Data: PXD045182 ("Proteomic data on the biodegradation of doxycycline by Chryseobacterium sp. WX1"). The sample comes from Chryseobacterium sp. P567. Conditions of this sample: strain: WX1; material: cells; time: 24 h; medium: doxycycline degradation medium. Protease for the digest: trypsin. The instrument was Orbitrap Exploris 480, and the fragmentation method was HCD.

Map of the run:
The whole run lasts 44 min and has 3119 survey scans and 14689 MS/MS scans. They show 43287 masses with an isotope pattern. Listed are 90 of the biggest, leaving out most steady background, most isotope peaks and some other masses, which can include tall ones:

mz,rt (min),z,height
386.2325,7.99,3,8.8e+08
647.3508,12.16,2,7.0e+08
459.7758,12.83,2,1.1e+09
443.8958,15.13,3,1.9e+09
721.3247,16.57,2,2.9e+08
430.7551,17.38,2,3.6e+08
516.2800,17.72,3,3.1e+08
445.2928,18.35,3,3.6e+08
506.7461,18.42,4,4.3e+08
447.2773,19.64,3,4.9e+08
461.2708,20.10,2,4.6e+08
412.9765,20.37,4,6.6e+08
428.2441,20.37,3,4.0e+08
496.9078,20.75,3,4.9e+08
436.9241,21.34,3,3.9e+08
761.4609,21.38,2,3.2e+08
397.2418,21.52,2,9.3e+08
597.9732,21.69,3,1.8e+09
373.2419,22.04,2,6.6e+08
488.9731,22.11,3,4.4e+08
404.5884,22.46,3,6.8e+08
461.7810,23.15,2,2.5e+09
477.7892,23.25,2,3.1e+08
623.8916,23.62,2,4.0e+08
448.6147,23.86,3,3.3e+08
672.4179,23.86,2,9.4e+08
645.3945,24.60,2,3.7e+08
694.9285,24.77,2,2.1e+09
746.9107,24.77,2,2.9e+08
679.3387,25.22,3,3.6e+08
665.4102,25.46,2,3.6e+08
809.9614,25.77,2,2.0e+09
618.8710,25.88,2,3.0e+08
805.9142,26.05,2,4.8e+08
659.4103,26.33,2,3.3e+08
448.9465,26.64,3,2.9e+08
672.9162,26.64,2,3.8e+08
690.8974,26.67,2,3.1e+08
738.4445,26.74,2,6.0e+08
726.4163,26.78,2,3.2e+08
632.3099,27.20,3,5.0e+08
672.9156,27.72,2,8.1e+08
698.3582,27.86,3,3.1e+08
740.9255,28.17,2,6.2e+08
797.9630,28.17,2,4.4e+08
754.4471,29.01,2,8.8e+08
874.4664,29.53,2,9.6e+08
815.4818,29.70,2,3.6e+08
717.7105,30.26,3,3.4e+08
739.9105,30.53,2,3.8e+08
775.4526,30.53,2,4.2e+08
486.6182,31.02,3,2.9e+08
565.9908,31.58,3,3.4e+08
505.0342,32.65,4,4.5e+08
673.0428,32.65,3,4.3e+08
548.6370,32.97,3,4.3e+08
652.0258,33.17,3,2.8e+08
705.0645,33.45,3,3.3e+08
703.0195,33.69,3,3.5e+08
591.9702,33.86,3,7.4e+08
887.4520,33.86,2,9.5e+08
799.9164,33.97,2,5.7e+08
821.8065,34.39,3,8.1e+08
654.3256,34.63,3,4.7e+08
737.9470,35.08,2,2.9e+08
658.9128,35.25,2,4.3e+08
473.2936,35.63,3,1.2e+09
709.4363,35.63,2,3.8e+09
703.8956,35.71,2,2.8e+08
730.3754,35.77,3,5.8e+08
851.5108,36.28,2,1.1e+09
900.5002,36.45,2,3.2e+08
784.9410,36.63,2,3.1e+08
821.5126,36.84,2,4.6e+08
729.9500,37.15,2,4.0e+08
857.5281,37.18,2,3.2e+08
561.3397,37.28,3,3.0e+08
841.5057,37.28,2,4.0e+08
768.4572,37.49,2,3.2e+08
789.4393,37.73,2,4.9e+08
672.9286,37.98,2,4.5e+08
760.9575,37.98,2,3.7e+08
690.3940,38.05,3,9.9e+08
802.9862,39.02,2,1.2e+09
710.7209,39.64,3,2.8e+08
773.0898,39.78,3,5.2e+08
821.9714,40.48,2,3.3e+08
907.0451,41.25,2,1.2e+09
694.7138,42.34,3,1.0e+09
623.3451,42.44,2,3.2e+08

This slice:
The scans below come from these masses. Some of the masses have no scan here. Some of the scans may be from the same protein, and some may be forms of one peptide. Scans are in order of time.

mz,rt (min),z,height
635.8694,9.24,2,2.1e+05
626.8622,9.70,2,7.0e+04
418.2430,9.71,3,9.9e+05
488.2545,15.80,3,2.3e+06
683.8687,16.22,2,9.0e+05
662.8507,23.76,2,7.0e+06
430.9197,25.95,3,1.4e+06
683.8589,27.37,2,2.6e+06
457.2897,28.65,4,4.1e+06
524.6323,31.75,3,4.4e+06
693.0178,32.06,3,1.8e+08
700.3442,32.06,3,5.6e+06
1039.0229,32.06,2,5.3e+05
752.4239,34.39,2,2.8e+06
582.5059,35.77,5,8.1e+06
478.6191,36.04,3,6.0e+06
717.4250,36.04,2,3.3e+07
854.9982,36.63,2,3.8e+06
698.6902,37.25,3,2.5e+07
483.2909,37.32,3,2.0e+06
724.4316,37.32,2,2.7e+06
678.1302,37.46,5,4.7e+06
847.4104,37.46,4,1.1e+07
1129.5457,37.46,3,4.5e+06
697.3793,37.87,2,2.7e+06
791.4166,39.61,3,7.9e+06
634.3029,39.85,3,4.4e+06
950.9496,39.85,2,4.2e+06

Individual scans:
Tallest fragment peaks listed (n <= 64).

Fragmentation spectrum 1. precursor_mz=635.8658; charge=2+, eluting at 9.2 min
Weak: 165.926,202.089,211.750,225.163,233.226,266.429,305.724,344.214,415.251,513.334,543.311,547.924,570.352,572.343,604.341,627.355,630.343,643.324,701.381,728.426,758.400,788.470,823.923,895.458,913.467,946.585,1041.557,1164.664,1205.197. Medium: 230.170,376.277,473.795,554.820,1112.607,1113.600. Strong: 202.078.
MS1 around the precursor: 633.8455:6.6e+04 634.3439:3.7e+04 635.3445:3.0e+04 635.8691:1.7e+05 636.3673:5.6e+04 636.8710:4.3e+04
Annotated peaks:
376.277 y1+
513.334 y2+
570.352 y3+
728.426 y5+
344.214 b1+
415.251 b2+
543.311 b3+
630.343 b4+
701.381 b5+
758.400 b6+
895.458 b7+
627.355 parent-NH3++
230.170 intact tag
Call: (tmt)-NAQSAGHK(tmt)
Match probability: 0.99
Next best: nothing close
From: Small ribosomal subunit protein uS8 (rpsH, A0A1Z3W7J0, Chryseobacterium indologenes)

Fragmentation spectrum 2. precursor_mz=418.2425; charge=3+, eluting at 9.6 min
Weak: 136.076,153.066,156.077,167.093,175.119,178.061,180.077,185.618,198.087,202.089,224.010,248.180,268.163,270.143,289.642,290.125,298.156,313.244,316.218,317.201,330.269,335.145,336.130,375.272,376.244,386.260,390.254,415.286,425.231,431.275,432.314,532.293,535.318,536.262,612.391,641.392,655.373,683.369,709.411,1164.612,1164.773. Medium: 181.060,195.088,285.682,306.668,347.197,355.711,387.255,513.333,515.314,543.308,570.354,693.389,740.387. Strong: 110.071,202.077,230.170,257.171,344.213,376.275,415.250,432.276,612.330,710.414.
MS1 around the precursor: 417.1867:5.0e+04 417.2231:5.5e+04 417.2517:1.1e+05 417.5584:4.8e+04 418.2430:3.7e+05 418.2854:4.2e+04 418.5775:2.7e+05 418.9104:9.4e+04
Compared with scan 1, this peptide measures about 18.01 Da lighter. Recurring here: scan 1's b1+, b2+, b3+, y1+, y2+ and y3+. Moved by the same mass: scan 1's b4+ to 612.330, b5+ to 683.369, b6+ to 740.387, y5+ to 710.414.
Annotated peaks:
376.275 y1+
513.333 y2+
257.171 y2++
570.354 y3+
285.682 y3++
641.392 y4+
710.414 y5+
355.711 y5++
344.213 b1+
415.250 b2+
543.308 b3+
612.330 b4+
683.369 b5+
740.387 b6+
693.389 y5-NH3+
347.197 y5-NH3++
316.218 a1+
387.255 a2+
515.314 a3+
655.373 a5+
167.093 int(GH-CO)
180.077 int(QS(-h2o)-H2O)
195.088 int(GH)
198.087 int(QS(-h2o))
335.145 int(S(-h2o)AGH)
110.071 imm(H)
230.170 intact tag
Call: (tmt)-NAQS(-h2o)AGHK(tmt)
Match probability: 0.90
Next best: nothing close
From: Small ribosomal subunit protein uS8 (rpsH, A0A1Z3W7J0, Chryseobacterium indologenes)

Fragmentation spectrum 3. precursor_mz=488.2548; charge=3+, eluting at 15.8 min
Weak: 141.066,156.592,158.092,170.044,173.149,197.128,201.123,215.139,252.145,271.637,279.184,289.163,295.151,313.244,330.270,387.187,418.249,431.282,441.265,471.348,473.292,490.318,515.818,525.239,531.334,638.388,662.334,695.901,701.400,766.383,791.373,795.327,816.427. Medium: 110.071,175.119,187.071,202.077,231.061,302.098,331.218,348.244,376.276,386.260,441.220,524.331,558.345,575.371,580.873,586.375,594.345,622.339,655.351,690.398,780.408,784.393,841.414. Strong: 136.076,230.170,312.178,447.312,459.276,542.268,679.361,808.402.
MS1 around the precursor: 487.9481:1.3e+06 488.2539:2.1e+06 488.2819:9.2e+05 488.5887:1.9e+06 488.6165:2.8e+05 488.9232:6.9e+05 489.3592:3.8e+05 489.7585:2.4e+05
Annotated peaks:
175.119 y1+
312.178 y2+
156.592 y2++
441.220 y3+
542.268 y4+
271.637 y4++
655.351 y5+
784.393 y6+
841.414 y7+
331.218 b1+
459.276 b2+
622.339 b3+
679.361 b4+
808.402 b5+
158.092 y1-NH3+
295.151 y2-NH3+
525.239 y4-NH3+
766.383 y6-H2O+
441.265 b2-H2O+
662.334 b4-NH3+
791.373 b5-NH3+
431.282 a2+
594.345 a3+
780.408 a5+
187.071 int(GE)
197.128 int(IT-H2O)
215.139 int(IT)
110.071 imm(H)
136.076 imm(Y)
230.170 intact tag
Call: (tmt)-TQYGEITEHR
Match probability: 0.99
Next best: nothing close
From: SRPBCC domain-containing protein (EU348_17765, A0A411DRB8, Chryseobacterium indologenes)

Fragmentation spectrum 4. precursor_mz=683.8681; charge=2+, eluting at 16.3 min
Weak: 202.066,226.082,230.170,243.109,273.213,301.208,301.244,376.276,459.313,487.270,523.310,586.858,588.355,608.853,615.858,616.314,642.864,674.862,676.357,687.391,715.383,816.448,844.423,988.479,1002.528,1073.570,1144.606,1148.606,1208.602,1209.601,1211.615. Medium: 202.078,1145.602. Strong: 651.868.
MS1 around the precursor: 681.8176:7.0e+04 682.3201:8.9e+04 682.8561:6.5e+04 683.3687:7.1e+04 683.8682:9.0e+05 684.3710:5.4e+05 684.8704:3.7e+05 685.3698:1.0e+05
Annotated peaks:
376.276 y1+
523.310 y2+
301.208 b1+
487.270 b3+
616.314 b4+
715.383 b5+
844.423 b6+
459.313 y2-CH4SO+
588.355 y3-CH4SO+
1002.528 y7-CH4SO+
273.213 a1+
687.391 a5+
651.868 parent-CH4SO++
674.862 parent-H2O++
230.170 intact tag
Call: (tmt)-AGEEVEM(ox)K(tmt)
Match probability: 0.90
Next best: nothing close
From: tRNA pseudouridine synthase B (truB, A0A0N0ZXY5, Chryseobacterium indologenes)

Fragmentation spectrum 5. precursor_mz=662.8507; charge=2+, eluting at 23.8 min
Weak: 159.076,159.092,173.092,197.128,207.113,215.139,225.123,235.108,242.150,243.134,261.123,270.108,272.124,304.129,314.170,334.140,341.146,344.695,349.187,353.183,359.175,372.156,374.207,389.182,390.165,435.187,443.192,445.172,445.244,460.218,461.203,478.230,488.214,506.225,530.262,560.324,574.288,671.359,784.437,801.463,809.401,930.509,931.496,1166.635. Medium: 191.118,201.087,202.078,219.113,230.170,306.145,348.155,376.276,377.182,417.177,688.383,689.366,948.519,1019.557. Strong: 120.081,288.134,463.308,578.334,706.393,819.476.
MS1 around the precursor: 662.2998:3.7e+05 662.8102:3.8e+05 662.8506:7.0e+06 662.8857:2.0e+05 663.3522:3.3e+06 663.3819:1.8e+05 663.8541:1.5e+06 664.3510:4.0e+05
Annotated peaks:
376.276 y1+
463.308 y2+
578.334 y3+
706.393 y4+
819.476 y5+
948.519 y6+
1019.557 y7+
1166.635 y8+
159.076 b2+
306.145 b3+
377.182 b4+
506.225 b5+
560.324 y3-H2O+
688.383 y4-H2O+
689.366 y4-NH3+
801.463 y5-H2O+
930.509 y6-H2O+
931.496 y6-NH3+
288.134 b3-H2O+
359.175 b4-H2O+
488.214 b5-H2O+
349.187 a4+
478.230 a5+
173.092 int(AE-CO)
191.118 int(FA-CO)
201.087 int(AE)
207.113 int(SF-CO)
215.139 int(EL-CO)
219.113 int(FA)
225.123 int(EL-H2O)
235.108 int(SF)
242.150 int(LQ)
243.134 int(EL)
314.170 int(AEL)
348.155 int(FAE)
435.187 int(SFAE)
120.081 imm(F)
230.170 intact tag
Call: ASFAELQDSK(tmt)
Match probability: 0.99
Next best: nothing close
From: Lysine--tRNA ligase (lysS, A0A411DLS2, Chryseobacterium indologenes)

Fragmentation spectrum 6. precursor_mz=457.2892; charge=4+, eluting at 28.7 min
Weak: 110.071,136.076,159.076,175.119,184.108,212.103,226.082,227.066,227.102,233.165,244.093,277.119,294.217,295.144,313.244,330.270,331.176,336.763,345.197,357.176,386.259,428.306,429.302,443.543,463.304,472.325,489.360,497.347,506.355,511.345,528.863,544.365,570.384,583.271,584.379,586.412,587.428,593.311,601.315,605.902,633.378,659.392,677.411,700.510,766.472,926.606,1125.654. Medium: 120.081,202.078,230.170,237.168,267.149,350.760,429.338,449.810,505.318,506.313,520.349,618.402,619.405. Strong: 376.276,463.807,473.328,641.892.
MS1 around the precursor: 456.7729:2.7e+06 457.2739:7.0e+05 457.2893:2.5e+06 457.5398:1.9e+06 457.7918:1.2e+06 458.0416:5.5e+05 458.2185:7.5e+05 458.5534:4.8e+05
Annotated peaks:
376.276 y1+
473.328 y2+
237.168 y2++
544.365 y3+
659.392 y4+
587.428 b1+
294.217 b1++
700.510 b2+
350.760 b2++
926.606 b4+
463.807 b4++
520.349 b5++
584.379 b6++
641.892 b7++
677.411 b8++
511.345 b5-H2O++
633.378 b7-NH3++
227.102 int(PE)
244.093 int(QD)
357.176 int(IQD)
583.271 int(PEIQD)
230.170 intact tag
Call: (tmt)-K(tmt)IPEIQDAPK(tmt)
Match probability: 0.99
Next best: nothing close
From: tRNA pseudouridine synthase B (truB, A0A0N0ZXY5, Chryseobacterium indologenes)

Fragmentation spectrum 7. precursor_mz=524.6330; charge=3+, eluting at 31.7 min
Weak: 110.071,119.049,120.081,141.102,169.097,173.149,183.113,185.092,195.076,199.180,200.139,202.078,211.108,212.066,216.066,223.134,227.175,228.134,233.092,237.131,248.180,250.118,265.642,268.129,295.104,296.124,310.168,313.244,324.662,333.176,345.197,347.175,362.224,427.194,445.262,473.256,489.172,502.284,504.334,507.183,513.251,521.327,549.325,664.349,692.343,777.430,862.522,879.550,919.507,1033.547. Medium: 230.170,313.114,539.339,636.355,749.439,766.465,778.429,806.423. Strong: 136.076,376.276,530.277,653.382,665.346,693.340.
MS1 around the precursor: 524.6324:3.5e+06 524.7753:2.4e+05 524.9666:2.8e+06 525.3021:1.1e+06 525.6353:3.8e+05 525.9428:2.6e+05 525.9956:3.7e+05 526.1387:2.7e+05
Annotated peaks:
376.276 y1+
539.339 y2+
653.382 y3+
766.465 y4+
879.550 y5+
345.197 b1+
473.256 b2+
530.277 b3+
693.340 b4+
806.423 b5+
919.507 b6+
1033.547 b7+
521.327 y2-H2O+
636.355 y3-NH3+
749.439 y4-NH3+
862.522 y5-NH3+
513.251 b3-NH3+
445.262 a2+
502.284 a3+
665.346 a4+
778.429 a5+
199.180 int(IL-CO)
200.139 int(LN-CO)
227.175 int(IL)
228.134 int(LN)
136.076 imm(Y)
230.170 intact tag
Call: (tmt)-DQGYILNYK(tmt)
Match probability: 0.99
Next best: nothing close
From: Small ribosomal subunit protein uS8 (rpsH, A0A1Z3W7J0, Chryseobacterium indologenes)

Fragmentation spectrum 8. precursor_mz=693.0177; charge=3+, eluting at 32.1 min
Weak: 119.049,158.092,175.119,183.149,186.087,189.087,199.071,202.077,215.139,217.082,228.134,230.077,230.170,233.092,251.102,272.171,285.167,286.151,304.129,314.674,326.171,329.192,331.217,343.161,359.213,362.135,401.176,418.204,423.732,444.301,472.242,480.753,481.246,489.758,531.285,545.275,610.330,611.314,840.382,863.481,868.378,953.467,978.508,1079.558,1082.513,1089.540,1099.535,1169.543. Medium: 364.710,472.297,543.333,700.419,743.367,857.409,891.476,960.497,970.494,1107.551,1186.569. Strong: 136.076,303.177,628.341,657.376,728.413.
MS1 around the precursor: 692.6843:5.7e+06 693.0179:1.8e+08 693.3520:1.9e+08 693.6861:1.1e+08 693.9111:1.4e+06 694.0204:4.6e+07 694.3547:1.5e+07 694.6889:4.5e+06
Annotated peaks:
175.119 y1+
303.177 y2+
418.204 y3+
531.285 y4+
628.341 y5+
314.674 y5++
743.367 y6+
857.409 y7+
970.494 y8+
1099.535 y9+
1186.569 y10+
359.213 b1+
472.297 b2+
543.333 b3+
657.376 b4+
728.413 b5+
891.476 b6+
978.508 b7+
1107.551 b8+
158.092 y1-NH3+
285.167 y2-H2O+
286.151 y2-NH3+
401.176 y3-NH3+
610.330 y5-H2O+
611.314 y5-NH3+
840.382 y7-NH3+
953.467 y8-NH3+
1082.513 y9-NH3+
1169.543 y10-NH3+
960.497 b7-H2O+
1089.540 b8-H2O+
331.217 a1+
444.301 a2+
700.419 a5+
863.481 a6+
1079.558 a8+
186.087 int(AN)
189.087 int(SE-CO)
199.071 int(SE-H2O)
217.082 int(SE)
228.134 int(LN)
230.077 int(ND)
233.092 int(YS-H2O)
251.102 int(YS)
326.171 int(DPI)
343.161 int(LND)
136.076 imm(Y)
230.170 intact tag
Call: (tmt)-EIANAYSELNDPIDQR
Match probability: 0.99
Next best: nothing close
From: Lysine--tRNA ligase (lysS, A0A411DLS2, Chryseobacterium indologenes)

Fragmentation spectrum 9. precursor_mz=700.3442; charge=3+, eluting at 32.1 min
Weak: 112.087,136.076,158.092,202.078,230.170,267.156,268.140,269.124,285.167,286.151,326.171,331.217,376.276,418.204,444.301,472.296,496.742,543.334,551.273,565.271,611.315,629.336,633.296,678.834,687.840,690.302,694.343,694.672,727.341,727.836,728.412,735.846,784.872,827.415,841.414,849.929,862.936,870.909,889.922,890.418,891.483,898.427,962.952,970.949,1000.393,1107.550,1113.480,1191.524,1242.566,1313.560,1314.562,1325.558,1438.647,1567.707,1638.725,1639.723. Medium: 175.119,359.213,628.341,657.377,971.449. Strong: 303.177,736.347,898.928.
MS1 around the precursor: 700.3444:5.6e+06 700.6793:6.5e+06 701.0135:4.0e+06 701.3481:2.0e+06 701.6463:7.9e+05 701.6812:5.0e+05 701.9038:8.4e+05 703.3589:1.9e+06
Annotated peaks: no ion series assigned
Call: unidentified

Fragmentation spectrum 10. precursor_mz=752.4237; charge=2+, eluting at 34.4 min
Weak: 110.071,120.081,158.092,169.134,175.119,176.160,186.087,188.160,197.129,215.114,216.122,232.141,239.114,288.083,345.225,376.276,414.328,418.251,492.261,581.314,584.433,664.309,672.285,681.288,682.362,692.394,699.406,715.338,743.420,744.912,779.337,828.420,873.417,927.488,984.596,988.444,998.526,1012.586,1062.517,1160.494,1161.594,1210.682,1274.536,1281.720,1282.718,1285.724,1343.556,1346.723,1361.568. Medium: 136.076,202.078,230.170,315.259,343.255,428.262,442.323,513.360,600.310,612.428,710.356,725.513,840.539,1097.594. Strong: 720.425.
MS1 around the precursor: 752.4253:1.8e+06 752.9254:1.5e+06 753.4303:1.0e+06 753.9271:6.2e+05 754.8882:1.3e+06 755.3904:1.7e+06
Annotated peaks:
175.119 y1+
232.141 y2+
345.225 y3+
492.261 y4+
664.309 y6+
779.337 y7+
1062.517 y10+
1161.594 y11+
343.255 b1+
442.323 b2+
513.360 b3+
612.428 b4+
725.513 b5+
840.539 b6+
1012.586 b8+
158.092 y1-NH3+
215.114 y2-NH3+
428.262 y4-CH4SO+
600.310 y6-CH4SO+
715.338 y7-CH4SO+
828.420 y8-CH4SO+
927.488 y9-CH4SO+
998.526 y10-CH4SO+
1097.594 y11-CH4SO+
315.259 a1+
414.328 a2+
584.433 a4+
984.596 a8+
720.425 parent-CH4SO++
743.420 parent-H2O++
288.083 int(N(deam)GD)
230.170 intact tag
Call: (tmt)-IVAVLN(deam)GDM(ox)IGR
Match probability: 0.99
Next best: nothing close
From: M20/M25/M40 family metallo-hydrolase (EU348_16010, A0A411DQG1, Chryseobacterium indologenes)

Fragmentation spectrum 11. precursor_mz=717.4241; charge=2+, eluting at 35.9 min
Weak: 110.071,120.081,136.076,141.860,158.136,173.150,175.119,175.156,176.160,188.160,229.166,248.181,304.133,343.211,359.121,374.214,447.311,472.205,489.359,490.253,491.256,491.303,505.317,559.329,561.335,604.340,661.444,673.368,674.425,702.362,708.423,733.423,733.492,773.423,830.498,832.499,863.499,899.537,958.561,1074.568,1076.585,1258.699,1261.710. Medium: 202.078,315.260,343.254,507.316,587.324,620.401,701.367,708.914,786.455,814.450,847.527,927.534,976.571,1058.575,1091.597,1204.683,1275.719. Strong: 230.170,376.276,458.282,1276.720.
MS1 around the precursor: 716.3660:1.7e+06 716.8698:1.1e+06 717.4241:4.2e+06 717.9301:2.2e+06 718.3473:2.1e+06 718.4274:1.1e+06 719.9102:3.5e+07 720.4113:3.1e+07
Annotated peaks:
376.276 y1+
507.316 y2+
620.401 y3+
733.492 y4+
847.527 y5+
976.571 y6+
1091.597 y7+
343.254 b1+
458.282 b2+
587.324 b3+
701.367 b4+
814.450 b5+
927.534 b6+
1058.575 b7+
830.498 y5-NH3+
958.561 y6-H2O+
1074.568 y7-NH3+
315.260 a1+
559.329 a3+
673.368 a4+
786.455 a5+
899.537 a6+
708.423 parent-H2O++
708.914 parent-NH3++
359.121 int(DEN)
472.205 int(DENL)
230.170 intact tag
Call: (tmt)-IDENLLMK(tmt)
Match probability: 0.99
Next best: nothing close
From: Lysine--tRNA ligase (lysS, A0A411DLS2, Chryseobacterium indologenes)

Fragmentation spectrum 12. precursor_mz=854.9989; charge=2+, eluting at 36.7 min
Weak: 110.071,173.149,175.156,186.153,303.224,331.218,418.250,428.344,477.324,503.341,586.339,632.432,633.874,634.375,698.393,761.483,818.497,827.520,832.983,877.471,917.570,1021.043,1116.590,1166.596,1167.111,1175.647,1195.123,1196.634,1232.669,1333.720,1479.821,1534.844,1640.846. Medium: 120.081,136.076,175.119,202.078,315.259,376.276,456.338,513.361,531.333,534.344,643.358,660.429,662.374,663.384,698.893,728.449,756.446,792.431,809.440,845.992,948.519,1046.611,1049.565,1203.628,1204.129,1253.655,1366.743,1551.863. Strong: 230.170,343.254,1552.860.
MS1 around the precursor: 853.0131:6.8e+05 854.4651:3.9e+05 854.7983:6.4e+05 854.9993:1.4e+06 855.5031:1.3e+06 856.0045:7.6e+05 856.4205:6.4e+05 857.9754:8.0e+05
Annotated peaks:
376.276 y1+
477.324 y2+
534.344 y3+
663.384 y4+
792.431 y5+
948.519 y7+
1049.565 y8+
1196.634 y9+
1253.655 y10+
1366.743 y11+
343.254 b1+
456.338 b2+
513.361 b3+
660.429 b4+
761.483 b5+
818.497 b6+
917.570 b7+
1046.611 b8+
1175.647 b9+
1232.669 b10+
1333.720 b11+
315.259 a1+
428.344 a2+
632.432 a4+
845.992 parent-H2O++
120.081 imm(F)
230.170 intact tag
Call: (tmt)-LIGFTGVEEGTK(tmt)
Match probability: 0.99
Next best: nothing close
From: SRPBCC domain-containing protein (EU348_17765, A0A411DRB8, Chryseobacterium indologenes)

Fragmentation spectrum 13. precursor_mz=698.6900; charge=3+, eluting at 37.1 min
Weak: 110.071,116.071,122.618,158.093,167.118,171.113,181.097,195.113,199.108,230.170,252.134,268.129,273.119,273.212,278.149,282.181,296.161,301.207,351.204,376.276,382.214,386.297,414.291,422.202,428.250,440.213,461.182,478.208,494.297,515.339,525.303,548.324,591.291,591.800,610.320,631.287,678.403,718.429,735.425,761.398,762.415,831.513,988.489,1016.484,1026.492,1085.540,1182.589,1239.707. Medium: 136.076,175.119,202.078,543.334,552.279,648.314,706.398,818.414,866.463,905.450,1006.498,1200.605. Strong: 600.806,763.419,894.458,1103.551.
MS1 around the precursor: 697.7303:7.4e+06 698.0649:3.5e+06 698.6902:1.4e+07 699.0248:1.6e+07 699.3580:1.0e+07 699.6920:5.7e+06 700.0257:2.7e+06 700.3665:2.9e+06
Annotated peaks:
175.119 y1+
478.208 y4+
591.291 y5+
648.314 y6+
761.398 y7+
818.414 y8+
905.450 y9+
1006.498 y10+
1103.551 y11+
552.279 y11++
1200.605 y12+
600.806 y12++
301.207 b1+
414.291 b2+
543.334 b3+
706.398 b4+
763.419 b5+
894.458 b6+
158.093 y1-NH3+
273.119 y2-NH3+
461.182 y4-NH3+
631.287 y6-NH3+
988.489 y10-H2O+
1085.540 y11-H2O+
1182.589 y12-H2O+
591.800 y12-H2O++
273.212 a1+
386.297 a2+
515.339 a3+
678.403 a4+
735.425 a5+
866.463 a6+
167.118 int(PP-CO)
171.113 int(GL)
181.097 int(PT-H2O)
195.113 int(PP)
199.108 int(PT)
278.149 int(PPT-H2O)
296.161 int(PPT)
440.213 int(PPTSG)
136.076 imm(Y)
230.170 intact tag
Call: (tmt)-ALEYGMPPTSGLGIGMDR
Match probability: 0.99
Next best: nothing close
From: Lysine--tRNA ligase (lysS, A0A411DLS2, Chryseobacterium indologenes)

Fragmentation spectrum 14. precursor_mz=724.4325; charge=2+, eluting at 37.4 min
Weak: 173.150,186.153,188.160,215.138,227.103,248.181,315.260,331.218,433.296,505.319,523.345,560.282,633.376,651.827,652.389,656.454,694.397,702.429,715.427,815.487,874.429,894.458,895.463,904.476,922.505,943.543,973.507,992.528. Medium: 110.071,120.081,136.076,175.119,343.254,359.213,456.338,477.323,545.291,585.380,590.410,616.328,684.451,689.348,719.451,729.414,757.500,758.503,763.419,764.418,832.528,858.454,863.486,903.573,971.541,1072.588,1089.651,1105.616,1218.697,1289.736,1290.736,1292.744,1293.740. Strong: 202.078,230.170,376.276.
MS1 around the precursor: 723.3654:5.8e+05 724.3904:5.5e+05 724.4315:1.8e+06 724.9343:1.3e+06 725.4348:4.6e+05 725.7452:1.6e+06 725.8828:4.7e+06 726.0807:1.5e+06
Annotated peaks:
376.276 y1+
477.323 y2+
590.410 y3+
719.451 y4+
832.528 y5+
903.573 y6+
1089.651 y7+
359.213 b1+
545.291 b2+
616.328 b3+
729.414 b4+
858.454 b5+
971.541 b6+
1072.588 b7+
702.429 y4-NH3+
331.218 a1+
943.543 a6+
715.427 parent-H2O++
230.170 intact tag
Call: (tmt)-EWALEITK(tmt)
Match probability: 0.99
Next best: nothing close
From: DNA ligase (ATP) (EG352_03040, A0AAD0YTD9, Chryseobacterium indologenes)

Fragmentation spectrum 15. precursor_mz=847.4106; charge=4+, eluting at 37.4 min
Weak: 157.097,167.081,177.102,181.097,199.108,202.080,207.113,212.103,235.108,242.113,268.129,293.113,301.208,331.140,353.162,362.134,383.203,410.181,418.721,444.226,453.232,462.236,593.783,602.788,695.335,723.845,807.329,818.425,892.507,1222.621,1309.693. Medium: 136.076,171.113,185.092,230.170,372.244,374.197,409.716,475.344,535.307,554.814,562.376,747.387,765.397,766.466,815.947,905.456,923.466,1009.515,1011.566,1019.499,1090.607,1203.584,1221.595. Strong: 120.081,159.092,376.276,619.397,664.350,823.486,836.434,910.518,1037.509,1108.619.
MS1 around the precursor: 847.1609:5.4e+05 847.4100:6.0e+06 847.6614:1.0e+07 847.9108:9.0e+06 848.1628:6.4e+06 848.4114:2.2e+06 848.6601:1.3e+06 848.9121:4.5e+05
Annotated peaks:
376.276 y1+
475.344 y2+
562.376 y3+
619.397 y4+
766.466 y5+
823.486 y6+
910.518 y7+
1011.566 y8+
1108.619 y9+
554.814 y9++
1309.693 y11+
301.208 b1+
372.244 b2+
535.307 b3+
664.350 b4+
765.397 b5+
836.434 b6+
923.466 b7+
1037.509 b8+
1221.595 b10+
892.507 y7-H2O+
1090.607 y9-H2O+
747.387 b5-H2O+
818.425 b6-H2O+
905.456 b7-H2O+
1019.499 b8-H2O+
1203.584 b10-H2O+
1009.515 a8+
157.097 int(PS-CO)
167.081 int(PS-H2O)
171.113 int(PT-CO)
181.097 int(PT-H2O)
185.092 int(PS)
199.108 int(PT)
202.080 int(SN)
207.113 int(AY-CO)
212.103 int(NP)
235.108 int(AY)
293.113 int(YE)
331.140 int(SWG)
120.081 imm(F)
136.076 imm(Y)
159.092 imm(W)
230.170 intact tag
Call: (tmt)-AAYETASNPSWGSYESFSNPTSGFGSVK(tmt)
Match probability: 0.99
Next best: nothing close
From: NTF2-like N-terminal transpeptidase (EU348_18255, A0A411DRM0, Chryseobacterium indologenes)

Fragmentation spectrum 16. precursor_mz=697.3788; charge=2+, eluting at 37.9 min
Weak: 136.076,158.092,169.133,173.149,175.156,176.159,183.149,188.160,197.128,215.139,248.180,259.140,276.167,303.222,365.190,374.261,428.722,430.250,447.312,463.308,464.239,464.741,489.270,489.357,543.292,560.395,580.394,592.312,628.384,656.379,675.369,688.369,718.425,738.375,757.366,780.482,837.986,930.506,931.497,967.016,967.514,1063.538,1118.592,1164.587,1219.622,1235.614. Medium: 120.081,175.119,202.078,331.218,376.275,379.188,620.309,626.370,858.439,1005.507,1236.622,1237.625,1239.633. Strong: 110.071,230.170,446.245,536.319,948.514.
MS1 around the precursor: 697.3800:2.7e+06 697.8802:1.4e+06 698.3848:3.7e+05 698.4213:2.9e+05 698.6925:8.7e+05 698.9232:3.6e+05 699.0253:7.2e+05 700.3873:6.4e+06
Annotated peaks:
175.119 y1+
276.167 y2+
536.319 y4+
738.375 y6+
948.514 y8+
1063.538 y9+
331.218 b1+
446.245 b2+
543.292 b3+
656.379 b4+
858.439 b6+
1005.507 b7+
1118.592 b8+
158.092 y1-NH3+
259.140 y2-NH3+
930.506 y8-H2O+
303.222 a1+
628.384 a4+
688.369 parent-H2O++
197.128 int(LT-H2O)
215.139 int(LT)
120.081 imm(F)
230.170 intact tag
Call: (tmt)-TDPISDFLTR
Match probability: 0.99
Next best: nothing close
From: Small ribosomal subunit protein uS8 (rpsH, A0A1Z3W7J0, Chryseobacterium indologenes)

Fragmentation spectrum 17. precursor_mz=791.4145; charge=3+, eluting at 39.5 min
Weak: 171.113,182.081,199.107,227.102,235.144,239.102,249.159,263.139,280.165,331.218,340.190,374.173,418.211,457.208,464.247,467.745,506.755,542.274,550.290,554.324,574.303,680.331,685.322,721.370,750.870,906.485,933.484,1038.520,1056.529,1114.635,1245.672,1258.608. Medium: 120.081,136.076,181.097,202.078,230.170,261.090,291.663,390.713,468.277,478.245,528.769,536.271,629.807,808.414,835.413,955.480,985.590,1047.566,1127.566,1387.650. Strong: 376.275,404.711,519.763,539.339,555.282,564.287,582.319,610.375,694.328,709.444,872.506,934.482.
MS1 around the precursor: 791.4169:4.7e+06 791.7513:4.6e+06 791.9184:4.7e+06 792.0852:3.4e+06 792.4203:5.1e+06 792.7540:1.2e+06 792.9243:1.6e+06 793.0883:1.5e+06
Annotated peaks:
376.275 y1+
539.339 y2+
610.375 y3+
709.444 y4+
872.506 y5+
985.590 y6+
1114.635 y7+
1245.672 y8+
331.218 b1+
468.277 b2+
582.319 b3+
291.663 b3++
340.190 b4++
808.414 b5+
404.711 b5++
955.480 b6+
478.245 b6++
1056.529 b7+
528.769 b7++
1127.566 b8+
564.287 b8++
1258.608 b9+
629.807 b9++
1387.650 b10+
694.328 b10++
750.870 b11++
1038.520 b7-H2O+
519.763 b7-H2O++
555.282 b8-H2O++
685.322 b10-H2O++
554.324 a3+
171.113 int(VA)
199.107 int(PE-CO)
227.102 int(PE)
235.144 int(YV-CO)
261.090 int(ME)
263.139 int(YV)
374.173 int(PEF)
120.081 imm(F)
136.076 imm(Y)
230.170 intact tag
Call: (tmt)-THNPEFTAMEIYVAYK(tmt)
Match probability: 0.99
Next best: nothing close
From: Lysine--tRNA ligase (lysS, A0A411DLS2, Chryseobacterium indologenes)

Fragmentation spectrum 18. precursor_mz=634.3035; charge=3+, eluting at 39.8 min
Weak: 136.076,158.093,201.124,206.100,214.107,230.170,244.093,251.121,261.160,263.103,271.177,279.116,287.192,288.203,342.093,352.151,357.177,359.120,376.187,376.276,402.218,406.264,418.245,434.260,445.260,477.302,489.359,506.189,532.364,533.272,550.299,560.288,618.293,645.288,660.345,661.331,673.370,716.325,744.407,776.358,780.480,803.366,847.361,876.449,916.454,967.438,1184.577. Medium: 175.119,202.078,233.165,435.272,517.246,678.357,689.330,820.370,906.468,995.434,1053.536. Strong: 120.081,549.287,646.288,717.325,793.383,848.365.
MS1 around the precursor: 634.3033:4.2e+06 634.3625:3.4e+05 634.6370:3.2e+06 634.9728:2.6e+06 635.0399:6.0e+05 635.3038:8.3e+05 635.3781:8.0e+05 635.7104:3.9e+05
Annotated peaks:
175.119 y1+
288.203 y2+
435.272 y3+
550.299 y4+
678.357 y5+
793.383 y6+
906.468 y7+
1053.536 y8+
1184.577 y9+
287.192 b1+
402.218 b2+
517.246 b3+
646.288 b4+
717.325 b5+
848.365 b6+
995.434 b7+
158.093 y1-NH3+
271.177 y2-NH3+
418.245 y3-NH3+
533.272 y4-NH3+
660.345 y5-H2O+
661.331 y5-NH3+
776.358 y6-NH3+
618.293 a4+
689.330 a5+
820.370 a6+
967.438 a7+
233.165 int(FI-CO)
244.093 int(DQ)
251.121 int(MF-CO)
261.160 int(FI)
263.103 int(DF)
279.116 int(MF)
357.177 int(IDQ)
359.120 int(DQD)
376.187 int(FID)
506.189 int(DQDF)
120.081 imm(F)
230.170 intact tag
Call: (tmt)-GDDEAMFIDQDFLR
Match probability: 0.99
Next best: nothing close
From: Lysine--tRNA ligase (lysS, A0A411DLS2, Chryseobacterium indologenes)

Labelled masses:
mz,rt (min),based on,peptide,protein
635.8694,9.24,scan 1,(tmt)-NAQSAGHK(tmt),rpsH
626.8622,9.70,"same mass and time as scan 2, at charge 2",(tmt)-NAQS(-h2o)AGHK(tmt),rpsH
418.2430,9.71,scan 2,(tmt)-NAQS(-h2o)AGHK(tmt),rpsH
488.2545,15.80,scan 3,(tmt)-TQYGEITEHR,SRPBCC domain-containing protein (A0A411DRB8)
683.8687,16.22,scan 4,(tmt)-AGEEVEM(ox)K(tmt),truB
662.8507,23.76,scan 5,ASFAELQDSK(tmt),lysS
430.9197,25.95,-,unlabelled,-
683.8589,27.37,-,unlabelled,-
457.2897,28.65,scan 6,(tmt)-K(tmt)IPEIQDAPK(tmt),truB
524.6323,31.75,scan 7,(tmt)-DQGYILNYK(tmt),rpsH
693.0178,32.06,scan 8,(tmt)-EIANAYSELNDPIDQR,lysS
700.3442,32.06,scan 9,unlabelled,-
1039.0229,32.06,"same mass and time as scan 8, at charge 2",(tmt)-EIANAYSELNDPIDQR,lysS
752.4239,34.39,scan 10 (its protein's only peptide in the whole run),(tmt)-IVAVLN(deam)GDM(ox)IGR,M20/M25/M40 family metallo-hydrolase (A0A411DQG1) (rests on one peptide)
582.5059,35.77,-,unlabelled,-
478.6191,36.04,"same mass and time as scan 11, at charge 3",(tmt)-IDENLLMK(tmt),lysS
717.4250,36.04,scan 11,(tmt)-IDENLLMK(tmt),lysS
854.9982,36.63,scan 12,(tmt)-LIGFTGVEEGTK(tmt),SRPBCC domain-containing protein (A0A411DRB8)
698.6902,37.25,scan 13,(tmt)-ALEYGMPPTSGLGIGMDR,lysS
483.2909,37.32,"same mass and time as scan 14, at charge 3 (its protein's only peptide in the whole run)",(tmt)-EWALEITK(tmt),DNA ligase (ATP) (A0AAD0YTD9) (rests on one peptide)
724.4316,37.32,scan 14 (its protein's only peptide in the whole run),(tmt)-EWALEITK(tmt),DNA ligase (ATP) (A0AAD0YTD9) (rests on one peptide)
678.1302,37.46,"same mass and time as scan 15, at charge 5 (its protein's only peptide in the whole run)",(tmt)-AAYETASNPSWGSYESFSNPTSGFGSVK(tmt),NTF2-like N-terminal transpeptidase (A0A411DRM0) (rests on one peptide)
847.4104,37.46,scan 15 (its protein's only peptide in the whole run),(tmt)-AAYETASNPSWGSYESFSNPTSGFGSVK(tmt),NTF2-like N-terminal transpeptidase (A0A411DRM0) (rests on one peptide)
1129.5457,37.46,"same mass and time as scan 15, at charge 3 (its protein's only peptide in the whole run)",(tmt)-AAYETASNPSWGSYESFSNPTSGFGSVK(tmt),NTF2-like N-terminal transpeptidase (A0A411DRM0) (rests on one peptide)
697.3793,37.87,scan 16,(tmt)-TDPISDFLTR,rpsH
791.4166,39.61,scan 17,(tmt)-THNPEFTAMEIYVAYK(tmt),lysS
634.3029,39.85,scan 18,(tmt)-GDDEAMFIDQDFLR,lysS
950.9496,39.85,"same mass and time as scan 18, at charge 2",(tmt)-GDDEAMFIDQDFLR,lysS

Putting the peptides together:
- Scans 1, 2, 7 and 16: 3 peptides of Small ribosomal subunit protein uS8 (rpsH, A0A1Z3W7J0, Chryseobacterium indologenes). These scans cover residues 3-12, 15-22 and 41-49 of its 132 residues.
- Scans 3 and 12: 2 peptides of SRPBCC domain-containing protein (EU348_17765, A0A411DRB8, Chryseobacterium indologenes). These scans cover residues 81-90 and 115-126 of its 163 residues.
- Scans 4 and 6: 2 peptides of tRNA pseudouridine synthase B (truB, A0A0N0ZXY5, Chryseobacterium indologenes). These scans cover residues 69-78 and 147-154 of its 233 residues.
- Scans 5, 8, 11, 13, 17 and 18: 6 peptides of Lysine--tRNA ligase (lysS, A0A411DLS2, Chryseobacterium indologenes). These scans cover residues 64-73, 264-279, 414-429, 442-473 and 556-563 of its 565 residues.